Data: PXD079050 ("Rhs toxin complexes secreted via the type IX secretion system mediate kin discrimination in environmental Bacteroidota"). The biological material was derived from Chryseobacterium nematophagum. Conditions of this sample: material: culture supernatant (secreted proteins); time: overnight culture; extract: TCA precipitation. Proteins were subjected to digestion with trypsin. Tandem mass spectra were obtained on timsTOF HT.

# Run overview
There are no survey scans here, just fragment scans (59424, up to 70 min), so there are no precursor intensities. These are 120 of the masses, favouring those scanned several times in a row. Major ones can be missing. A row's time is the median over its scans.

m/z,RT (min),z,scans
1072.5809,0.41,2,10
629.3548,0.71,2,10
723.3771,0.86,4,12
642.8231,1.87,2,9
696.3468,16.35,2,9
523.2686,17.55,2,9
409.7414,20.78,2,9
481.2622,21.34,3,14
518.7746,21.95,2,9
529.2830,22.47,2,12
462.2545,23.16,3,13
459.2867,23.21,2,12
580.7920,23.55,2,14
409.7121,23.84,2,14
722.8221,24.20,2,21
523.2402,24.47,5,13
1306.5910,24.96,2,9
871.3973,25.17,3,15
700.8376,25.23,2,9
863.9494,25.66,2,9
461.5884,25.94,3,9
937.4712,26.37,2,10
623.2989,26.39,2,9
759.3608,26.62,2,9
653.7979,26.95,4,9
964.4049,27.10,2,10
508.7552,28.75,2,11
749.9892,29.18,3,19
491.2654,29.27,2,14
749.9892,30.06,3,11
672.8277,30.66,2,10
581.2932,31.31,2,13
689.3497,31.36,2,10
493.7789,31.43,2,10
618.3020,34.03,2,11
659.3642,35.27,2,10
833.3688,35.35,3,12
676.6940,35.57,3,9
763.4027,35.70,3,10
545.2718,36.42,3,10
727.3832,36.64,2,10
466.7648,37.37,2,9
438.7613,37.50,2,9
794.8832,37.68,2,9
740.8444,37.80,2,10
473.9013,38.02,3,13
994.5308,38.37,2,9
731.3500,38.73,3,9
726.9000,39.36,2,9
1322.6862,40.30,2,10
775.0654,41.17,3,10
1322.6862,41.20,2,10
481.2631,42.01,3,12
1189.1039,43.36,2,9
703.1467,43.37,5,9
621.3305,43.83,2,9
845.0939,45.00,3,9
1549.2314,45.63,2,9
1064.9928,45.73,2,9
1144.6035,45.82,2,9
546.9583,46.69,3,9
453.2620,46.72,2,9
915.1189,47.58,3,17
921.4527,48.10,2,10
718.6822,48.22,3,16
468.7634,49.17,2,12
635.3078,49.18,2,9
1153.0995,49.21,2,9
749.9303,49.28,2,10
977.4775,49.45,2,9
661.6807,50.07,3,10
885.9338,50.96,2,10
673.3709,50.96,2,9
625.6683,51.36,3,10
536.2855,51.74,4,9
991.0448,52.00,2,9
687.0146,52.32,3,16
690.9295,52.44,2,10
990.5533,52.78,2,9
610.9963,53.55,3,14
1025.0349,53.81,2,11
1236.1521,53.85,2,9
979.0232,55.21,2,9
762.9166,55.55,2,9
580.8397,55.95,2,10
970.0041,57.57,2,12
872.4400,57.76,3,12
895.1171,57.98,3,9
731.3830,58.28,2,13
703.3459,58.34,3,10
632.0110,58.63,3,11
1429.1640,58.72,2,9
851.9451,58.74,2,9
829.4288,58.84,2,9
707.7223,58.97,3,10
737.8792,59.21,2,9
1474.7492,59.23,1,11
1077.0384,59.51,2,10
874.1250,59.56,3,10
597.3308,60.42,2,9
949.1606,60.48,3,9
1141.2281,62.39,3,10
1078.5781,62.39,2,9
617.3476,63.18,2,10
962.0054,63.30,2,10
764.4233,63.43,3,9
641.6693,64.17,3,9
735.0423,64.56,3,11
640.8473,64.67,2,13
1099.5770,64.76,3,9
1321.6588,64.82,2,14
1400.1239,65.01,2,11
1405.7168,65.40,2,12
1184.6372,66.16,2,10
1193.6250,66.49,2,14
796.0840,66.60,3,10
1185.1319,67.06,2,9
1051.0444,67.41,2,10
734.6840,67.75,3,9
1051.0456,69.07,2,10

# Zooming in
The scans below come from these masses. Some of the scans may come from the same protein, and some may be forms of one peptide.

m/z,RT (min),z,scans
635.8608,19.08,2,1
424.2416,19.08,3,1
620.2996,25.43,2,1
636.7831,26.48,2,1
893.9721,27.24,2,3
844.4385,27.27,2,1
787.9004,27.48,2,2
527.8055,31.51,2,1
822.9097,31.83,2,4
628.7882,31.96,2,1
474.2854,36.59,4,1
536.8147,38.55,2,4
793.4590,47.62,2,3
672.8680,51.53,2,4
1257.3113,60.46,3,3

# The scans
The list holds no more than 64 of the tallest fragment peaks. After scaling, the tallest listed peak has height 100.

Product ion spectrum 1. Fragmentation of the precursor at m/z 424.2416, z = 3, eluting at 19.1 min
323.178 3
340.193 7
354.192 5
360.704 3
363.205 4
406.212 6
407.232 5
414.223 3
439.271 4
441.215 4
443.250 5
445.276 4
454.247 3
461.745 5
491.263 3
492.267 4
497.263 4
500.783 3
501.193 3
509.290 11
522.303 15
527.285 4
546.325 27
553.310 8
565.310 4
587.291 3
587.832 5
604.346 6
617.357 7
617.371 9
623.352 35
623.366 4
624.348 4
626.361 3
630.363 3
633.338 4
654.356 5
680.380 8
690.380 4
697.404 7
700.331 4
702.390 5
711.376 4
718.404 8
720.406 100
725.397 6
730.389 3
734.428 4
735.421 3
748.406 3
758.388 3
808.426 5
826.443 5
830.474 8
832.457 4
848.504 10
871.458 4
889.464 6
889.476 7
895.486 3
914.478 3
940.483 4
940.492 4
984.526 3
Proposed peptides:
* PGVKGNTATNALK (99%)
Source protein: Elongation factor P (efp, A0A3M7TFM6)
Peak assignments:
  354.192 b8-H2O^2
  363.205 b8^2
  439.271 b5
  445.276 y4
  461.745 b10-H2O^2
  497.263 b11-H2O^2
  500.783 y10-NH3^2
  509.290 y10^2
  546.325 y5
  553.310 b6
  617.357 y6
  626.361 a7
  654.356 b7
  697.404 a8
  718.404 y7
  725.397 b8
  808.426 b9-H2O
  826.443 b9
  832.457 y8
  871.458 y9-H2O
  889.476 y9
  940.483 b10

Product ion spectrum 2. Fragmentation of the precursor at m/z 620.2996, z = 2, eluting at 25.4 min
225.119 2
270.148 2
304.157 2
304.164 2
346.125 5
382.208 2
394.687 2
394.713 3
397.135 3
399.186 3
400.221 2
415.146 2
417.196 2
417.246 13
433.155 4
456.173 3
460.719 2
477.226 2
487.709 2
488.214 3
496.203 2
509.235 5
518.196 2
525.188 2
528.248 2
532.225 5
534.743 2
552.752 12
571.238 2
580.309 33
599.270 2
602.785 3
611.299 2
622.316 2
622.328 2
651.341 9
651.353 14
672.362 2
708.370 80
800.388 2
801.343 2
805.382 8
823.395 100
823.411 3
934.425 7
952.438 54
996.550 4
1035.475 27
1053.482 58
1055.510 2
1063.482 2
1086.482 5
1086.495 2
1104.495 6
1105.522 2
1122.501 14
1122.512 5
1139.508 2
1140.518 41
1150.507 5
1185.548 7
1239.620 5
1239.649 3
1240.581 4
Proposed peptides:
* VSTEDGAYLER (99%)
Source protein: Elongation factor P (efp, A0A3M7TFM6)
Peak assignments:
  270.148 b3-H2O
  304.164 y2
  346.125 int. TED
  399.186 b4-H2O
  400.221 y3-NH3
  417.196 b4
  417.246 y3
  433.155 int. STED
  532.225 b5
  571.238 b6-H2O
  580.309 y4
  651.341 y5
  708.370 y6
  805.382 y7-H2O
  823.395 y7
  934.425 y8-H2O
  952.438 y8
  1035.475 y9-H2O
  1053.482 y9
  1122.501 y10-H2O
  1140.518 y10

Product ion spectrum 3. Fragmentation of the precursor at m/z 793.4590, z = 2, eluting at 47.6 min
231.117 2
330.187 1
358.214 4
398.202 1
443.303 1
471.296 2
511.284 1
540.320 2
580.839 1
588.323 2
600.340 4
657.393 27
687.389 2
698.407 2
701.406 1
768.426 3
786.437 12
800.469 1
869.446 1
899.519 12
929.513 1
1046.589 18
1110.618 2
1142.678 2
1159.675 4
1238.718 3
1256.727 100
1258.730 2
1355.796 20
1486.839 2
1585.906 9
Proposed peptides:
* VMVPLFIEPGDKIK (99%)
Source protein: Elongation factor P (efp, A0A3M7TFM6)
Peak assignments:
  231.117 b2
  330.187 b3
  358.214 int. PLF
  398.202 int. PGDK
  471.296 int. PLFI
  511.284 int. PGDKI
  540.320 b5
  600.340 int. PLFIE
  657.393 y6
  687.389 b6
  768.426 y7-H2O
  786.437 y7
  800.469 b7
  899.519 y8
  929.513 b8
  1046.589 y9
  1159.675 y10
  1238.718 y11-H2O
  1256.727 y11
  1355.796 y12
  1486.839 y13
  1585.906 prec

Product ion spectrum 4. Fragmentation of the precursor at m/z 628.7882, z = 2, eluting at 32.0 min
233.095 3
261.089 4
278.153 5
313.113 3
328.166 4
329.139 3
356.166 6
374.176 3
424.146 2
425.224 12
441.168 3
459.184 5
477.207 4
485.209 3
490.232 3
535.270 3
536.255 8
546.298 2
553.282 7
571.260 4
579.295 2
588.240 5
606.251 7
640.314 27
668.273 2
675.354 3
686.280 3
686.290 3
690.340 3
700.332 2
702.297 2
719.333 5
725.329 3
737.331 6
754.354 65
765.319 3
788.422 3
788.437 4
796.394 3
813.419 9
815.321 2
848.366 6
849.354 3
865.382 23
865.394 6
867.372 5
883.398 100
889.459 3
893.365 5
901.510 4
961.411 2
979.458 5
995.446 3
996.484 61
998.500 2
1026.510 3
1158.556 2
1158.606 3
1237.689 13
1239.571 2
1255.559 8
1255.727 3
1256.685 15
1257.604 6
Proposed peptides:
* EMIENSQFMK (99%)
Source protein: Elongation factor P (efp, A0A3M7TFM6)
Peak assignments:
  233.095 a2
  261.089 b2
  278.153 y2
  356.166 b3-H2O
  374.176 b3
  425.224 y3
  459.184 int. ENSQ
  477.207 int. NSQF
  485.209 b4-H2O
  490.232 y8-NH3^2
  535.270 y4-H2O
  536.255 y4-NH3
  553.282 y4
  640.314 y5
  686.280 b6-H2O
  737.331 y6-NH3
  754.354 y6
  815.321 b7-NH3
  865.382 y7-H2O
  883.398 y7
  961.411 b8-H2O
  979.458 y8-NH3
  996.484 y8

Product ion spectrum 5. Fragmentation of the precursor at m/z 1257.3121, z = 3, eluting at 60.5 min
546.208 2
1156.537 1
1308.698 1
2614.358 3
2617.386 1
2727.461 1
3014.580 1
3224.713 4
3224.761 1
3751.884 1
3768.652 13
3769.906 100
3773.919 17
Proposed peptides:
* EADETPLSAELPQSVYLDIIEADPGVKGNTATNALK (60%)
Source protein: Elongation factor P (efp, A0A3M7TFM6), if the peptide is right
Peak assignments:
  546.208 b5
  1156.537 b11
  2614.358 y25
  2727.461 y26
  3014.580 y29
  3224.713 y31
  3769.906 prec

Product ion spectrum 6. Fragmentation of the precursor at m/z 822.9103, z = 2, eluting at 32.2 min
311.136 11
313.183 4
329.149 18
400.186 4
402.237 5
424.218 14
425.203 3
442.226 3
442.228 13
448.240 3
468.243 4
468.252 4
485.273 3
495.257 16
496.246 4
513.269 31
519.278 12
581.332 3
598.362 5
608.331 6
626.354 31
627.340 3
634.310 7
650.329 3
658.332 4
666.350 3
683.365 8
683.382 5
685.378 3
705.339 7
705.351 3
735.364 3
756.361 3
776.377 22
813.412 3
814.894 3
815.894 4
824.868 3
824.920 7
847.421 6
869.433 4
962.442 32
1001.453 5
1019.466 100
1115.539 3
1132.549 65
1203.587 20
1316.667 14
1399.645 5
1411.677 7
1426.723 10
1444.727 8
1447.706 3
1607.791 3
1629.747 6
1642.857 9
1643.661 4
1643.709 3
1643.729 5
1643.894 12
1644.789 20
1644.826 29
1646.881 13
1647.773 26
Proposed peptides: no reliable match

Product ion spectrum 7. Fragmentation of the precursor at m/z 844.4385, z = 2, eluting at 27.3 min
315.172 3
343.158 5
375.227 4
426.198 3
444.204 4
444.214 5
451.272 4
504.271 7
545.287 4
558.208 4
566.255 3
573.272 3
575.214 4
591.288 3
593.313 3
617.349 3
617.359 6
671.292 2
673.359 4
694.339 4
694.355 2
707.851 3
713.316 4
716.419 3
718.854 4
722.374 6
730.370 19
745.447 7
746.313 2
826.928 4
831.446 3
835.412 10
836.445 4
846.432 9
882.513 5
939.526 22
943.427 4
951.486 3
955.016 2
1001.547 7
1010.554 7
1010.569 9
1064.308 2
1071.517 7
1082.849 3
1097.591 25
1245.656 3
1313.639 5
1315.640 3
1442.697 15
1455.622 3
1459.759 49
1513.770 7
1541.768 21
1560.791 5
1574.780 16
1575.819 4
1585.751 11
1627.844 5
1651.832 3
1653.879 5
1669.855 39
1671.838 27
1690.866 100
Proposed peptides:
* IDNTFSAGHKIEEVK (99%)
Source protein: Elongation factor P (efp, A0A3M7TFM6)
Peak assignments:
  315.172 a3
  343.158 b3
  375.227 y3
  426.198 b4-H2O
  444.204 b4
  504.271 y4
  573.272 b5-H2O
  591.288 b5
  617.349 y5
  673.359 y12^2
  730.370 y13^2
  745.447 y6
  882.513 y7
  939.526 y8
  943.427 b9
  1010.569 y9
  1071.517 b10
  1097.591 y10
  1313.639 b12
  1442.697 b13
  1459.759 y13
  1513.770 a14
  1541.768 b14
  1574.780 y14

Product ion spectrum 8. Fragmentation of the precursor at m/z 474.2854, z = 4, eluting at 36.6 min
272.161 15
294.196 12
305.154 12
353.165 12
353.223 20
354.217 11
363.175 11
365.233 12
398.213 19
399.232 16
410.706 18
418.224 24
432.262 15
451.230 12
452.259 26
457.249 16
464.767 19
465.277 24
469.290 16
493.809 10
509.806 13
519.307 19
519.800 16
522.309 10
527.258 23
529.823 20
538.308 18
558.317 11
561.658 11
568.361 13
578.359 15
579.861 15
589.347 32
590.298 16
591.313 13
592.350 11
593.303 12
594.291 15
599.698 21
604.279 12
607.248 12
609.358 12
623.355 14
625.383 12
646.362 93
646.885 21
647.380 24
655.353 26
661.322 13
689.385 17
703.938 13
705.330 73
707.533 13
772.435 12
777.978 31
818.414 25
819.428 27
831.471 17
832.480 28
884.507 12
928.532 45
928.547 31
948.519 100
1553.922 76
Proposed peptides:
* VIEFLHVKPGKGPAFVR (90%)
Source protein: Elongation factor P (efp, A0A3M7TFM6)
Peak assignments:
  464.767 y9^2
  469.290 y13^3
  527.258 int. EFLH
  578.359 y11^2
  589.347 y5
  646.362 y6
  646.885 y12^2
  831.471 y8
  832.480 y15-H2O^2
  928.532 y9

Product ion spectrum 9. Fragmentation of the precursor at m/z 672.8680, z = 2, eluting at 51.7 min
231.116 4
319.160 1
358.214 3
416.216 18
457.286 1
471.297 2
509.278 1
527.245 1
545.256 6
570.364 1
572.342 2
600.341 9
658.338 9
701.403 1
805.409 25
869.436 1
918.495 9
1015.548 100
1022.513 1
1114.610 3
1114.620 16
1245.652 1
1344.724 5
Compared with scan 3, this peptide measures about 241.18 Da lighter. Shared peaks include that scan's b2. Moved by the same mass: that scan's y6 to 416.216 (y4 here), y7 to 545.256 (y5 here), y8 to 658.338 (y6 here), y9 to 805.409 (y7 here), y10 to 918.495 (y8 here).
Proposed peptides:
* VMVPLFIEPGDK (99%)
Source protein: Elongation factor P (efp, A0A3M7TFM6)
Peak assignments:
  231.116 b2
  319.160 y3
  358.214 int. PLF
  416.216 y4
  471.297 int. PLFI
  527.245 y5-H2O
  545.256 y5
  600.341 int. PLFIE
  658.338 y6
  805.409 y7
  918.495 y8
  1015.548 y9
  1114.610 y10
  1245.652 y11
  1344.724 prec

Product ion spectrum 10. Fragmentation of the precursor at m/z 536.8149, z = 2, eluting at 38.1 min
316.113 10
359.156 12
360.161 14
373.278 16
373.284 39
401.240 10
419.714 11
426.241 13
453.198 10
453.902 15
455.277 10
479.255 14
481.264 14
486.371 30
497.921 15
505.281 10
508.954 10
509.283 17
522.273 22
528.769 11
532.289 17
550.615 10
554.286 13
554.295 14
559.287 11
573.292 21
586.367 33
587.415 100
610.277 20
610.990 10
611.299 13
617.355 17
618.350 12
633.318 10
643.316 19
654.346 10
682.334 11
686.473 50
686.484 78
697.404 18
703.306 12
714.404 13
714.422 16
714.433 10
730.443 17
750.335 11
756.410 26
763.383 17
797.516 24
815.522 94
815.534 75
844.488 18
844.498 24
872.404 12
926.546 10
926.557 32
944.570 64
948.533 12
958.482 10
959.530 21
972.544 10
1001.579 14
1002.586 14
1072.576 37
Proposed peptides:
* AGEEVTIILK (99%)
Source protein: Elongation factor P (efp, A0A3M7TFM6)
Peak assignments:
  316.113 int. GEE
  373.284 y3
  486.371 y4
  587.415 y5
  682.334 b7-H2O
  686.484 y6
  797.516 y7-H2O
  815.522 y7
  926.557 y8-H2O
  944.570 y8
  1001.579 y9
  1002.586 y9 iso1

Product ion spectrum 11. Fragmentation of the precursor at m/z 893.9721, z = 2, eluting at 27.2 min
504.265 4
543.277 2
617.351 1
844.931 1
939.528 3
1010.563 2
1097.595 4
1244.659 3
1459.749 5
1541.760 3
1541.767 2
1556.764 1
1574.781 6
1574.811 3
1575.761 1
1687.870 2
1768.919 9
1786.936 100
Compared with scan 7, the neutral mass is about 99.07 Da heavier. Recurring here: that scan's y4, y5, y8, y9, y10, y13 and y14. Shifted by that mass: scan 7's b4 to 543.277 (b5 here), b13 to 1541.760 (b14 here).
Proposed peptides:
* VIDNTFSAGHKIEEVK (99%)
Source protein: Elongation factor P (efp, A0A3M7TFM6)
Peak assignments:
  504.265 y4
  543.277 b5
  617.351 y5
  939.528 y8
  1010.563 y9
  1097.595 y10
  1244.659 y11
  1459.749 y13
  1541.760 b14
  1556.764 y14-H2O
  1574.781 y14
  1687.870 y15
  1786.936 prec

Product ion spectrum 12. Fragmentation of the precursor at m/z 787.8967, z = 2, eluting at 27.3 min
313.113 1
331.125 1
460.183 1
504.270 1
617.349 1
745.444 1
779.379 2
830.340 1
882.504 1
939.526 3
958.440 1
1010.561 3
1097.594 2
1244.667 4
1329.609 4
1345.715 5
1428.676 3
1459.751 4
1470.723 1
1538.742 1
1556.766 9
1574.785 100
Compared with scan 7, the neutral mass is about 113.08 Da lighter. Recurring here: that scan's y4, y5, y6, y7, y8, y9, y10 and y13. Moved by the same mass: scan 7's b4 to 331.125 (b3 here), b9 to 830.340 (b8 here), b10 to 958.440 (b9 here), b13 to 1329.609 (b12 here), b14 to 1428.676 (b13 here).
Proposed peptides:
* DNTFSAGHKIEEVK (99%)
Source protein: Elongation factor P (efp, A0A3M7TFM6)
Peak assignments:
  313.113 b3-H2O
  331.125 b3
  460.183 b4-H2O
  504.270 y4
  617.349 y5
  745.444 y6
  779.379 prec-NH3^2
  830.340 b8
  882.504 y7
  939.526 y8
  958.440 b9
  1010.561 y9
  1097.594 y10
  1244.667 y11
  1329.609 b12
  1345.715 y12
  1428.676 b13
  1459.751 y13
  1574.785 prec

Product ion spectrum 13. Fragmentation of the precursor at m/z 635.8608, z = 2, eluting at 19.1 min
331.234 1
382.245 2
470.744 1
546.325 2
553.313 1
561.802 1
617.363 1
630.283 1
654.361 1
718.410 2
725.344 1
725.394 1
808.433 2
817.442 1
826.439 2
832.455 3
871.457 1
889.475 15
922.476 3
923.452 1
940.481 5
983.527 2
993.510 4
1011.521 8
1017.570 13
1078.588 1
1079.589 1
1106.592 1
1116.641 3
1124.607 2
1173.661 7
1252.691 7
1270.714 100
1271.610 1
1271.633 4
The same neutral mass as scan 1, at another charge and at about the same time. Recurring here: that scan's b8, b9, b10, y5, y6, y7, y8 and y9.
Proposed peptides:
* PGVKGNTATNALK (99%)
Source protein: Elongation factor P (efp, A0A3M7TFM6)
Peak assignments:
  331.234 y3
  382.245 b4
  470.744 b10^2
  546.325 y5
  553.313 b6
  617.363 y6
  654.361 b7
  718.410 y7
  725.394 b8
  808.433 b9-H2O
  826.439 b9
  832.455 y8
  871.457 y9-H2O
  889.475 y9
  922.476 b10-H2O
  923.452 b10-NH3
  940.481 b10
  983.527 a11
  993.510 b11-H2O
  1011.521 b11
  1017.570 y10
  1106.592 b12-H2O
  1116.641 y11
  1124.607 b12
  1173.661 y12
  1270.714 prec

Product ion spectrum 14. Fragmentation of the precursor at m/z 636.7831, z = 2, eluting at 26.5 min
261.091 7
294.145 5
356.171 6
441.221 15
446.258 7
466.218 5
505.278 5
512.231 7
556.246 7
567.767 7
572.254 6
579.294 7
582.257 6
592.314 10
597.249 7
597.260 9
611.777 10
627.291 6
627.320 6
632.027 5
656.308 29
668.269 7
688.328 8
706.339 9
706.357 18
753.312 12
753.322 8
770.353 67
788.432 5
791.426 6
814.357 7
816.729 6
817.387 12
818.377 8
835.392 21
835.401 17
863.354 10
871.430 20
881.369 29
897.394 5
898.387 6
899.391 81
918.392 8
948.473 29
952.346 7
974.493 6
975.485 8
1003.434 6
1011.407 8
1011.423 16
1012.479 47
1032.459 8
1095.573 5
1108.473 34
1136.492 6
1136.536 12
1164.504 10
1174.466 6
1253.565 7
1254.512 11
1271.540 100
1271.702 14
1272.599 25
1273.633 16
Against scan 4, this peptide measures about 15.99 Da heavier. Shared peaks include that scan's b2. Moved by the same mass: that scan's y2 to 294.145, y3 to 441.221, y5 to 656.308, y6 to 770.353, y7 to 899.391.
Proposed peptides:
* EMIENSQFM[Oxidation]K (99%)
Source protein: Elongation factor P (efp, A0A3M7TFM6)
Peak assignments:
  261.091 b2
  294.145 y2
  356.171 b3-H2O
  441.221 y3
  505.278 y4-CH4SO
  572.254 y9^2
  592.314 y5-CH4SO
  656.308 y5
  706.357 y6-CH4SO
  753.322 y6-NH3
  770.353 y6
  835.392 y7-CH4SO
  881.369 y7-H2O
  899.391 y7
  948.473 y8-CH4SO
  1012.479 y8

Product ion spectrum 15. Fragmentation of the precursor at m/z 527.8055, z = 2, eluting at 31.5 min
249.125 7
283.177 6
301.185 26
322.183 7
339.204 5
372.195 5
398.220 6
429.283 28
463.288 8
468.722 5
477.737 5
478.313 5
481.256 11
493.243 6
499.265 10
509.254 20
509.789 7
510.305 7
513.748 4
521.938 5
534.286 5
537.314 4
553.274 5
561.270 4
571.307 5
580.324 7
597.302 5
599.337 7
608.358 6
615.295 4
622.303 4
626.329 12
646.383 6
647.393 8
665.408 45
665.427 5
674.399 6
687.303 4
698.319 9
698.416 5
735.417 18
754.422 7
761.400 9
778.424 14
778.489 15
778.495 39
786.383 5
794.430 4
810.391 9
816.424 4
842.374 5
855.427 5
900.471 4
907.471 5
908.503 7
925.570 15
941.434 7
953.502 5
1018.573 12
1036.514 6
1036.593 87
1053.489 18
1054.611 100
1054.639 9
Proposed peptides:
* EFLHVKPGK (99%)
Source protein: Elongation factor P (efp, A0A3M7TFM6)
Peak assignments:
  249.125 a2
  283.177 y3-H2O
  301.185 y3
  372.195 b3-H2O
  398.220 int. FLH
  429.283 y4
  463.288 y8^2
  478.313 int. LHVK
  509.254 b4-H2O
  626.329 b5
  665.408 y6
  754.422 b6
  778.495 y7
  908.503 b8
  925.570 y8
  1054.611 prec

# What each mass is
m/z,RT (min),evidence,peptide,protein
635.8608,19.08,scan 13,PGVKGNTATNALK,efp
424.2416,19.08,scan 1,PGVKGNTATNALK,efp
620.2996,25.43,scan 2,VSTEDGAYLER,efp
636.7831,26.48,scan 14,EMIENSQFM[Oxidation]K,efp
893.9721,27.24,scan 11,VIDNTFSAGHKIEEVK,efp
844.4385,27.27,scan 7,IDNTFSAGHKIEEVK,efp
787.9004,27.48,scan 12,DNTFSAGHKIEEVK,efp
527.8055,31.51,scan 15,EFLHVKPGK,efp
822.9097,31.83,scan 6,not assigned,-
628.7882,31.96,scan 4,EMIENSQFMK,efp
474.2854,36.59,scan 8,VIEFLHVKPGKGPAFVR,efp
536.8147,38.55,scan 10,AGEEVTIILK,efp
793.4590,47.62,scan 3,VMVPLFIEPGDKIK,efp
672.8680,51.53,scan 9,VMVPLFIEPGDK,efp
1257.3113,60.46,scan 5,EADETPLSAELPQSVYLDIIEADPGVKGNTATNALK (uncertain),"efp, if the peptide is right"

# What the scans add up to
- Scans 1, 2, 3, 4, 7, 8, 9, 10, 11, 12, 13, 14 and 15: 11 peptides of Elongation factor P (efp, A0A3M7TFM6). These scans cover residues 22-38, 49-64, 96-115, 139-151 and 161-185 of its 188 residues. Scan 5 may belong here too.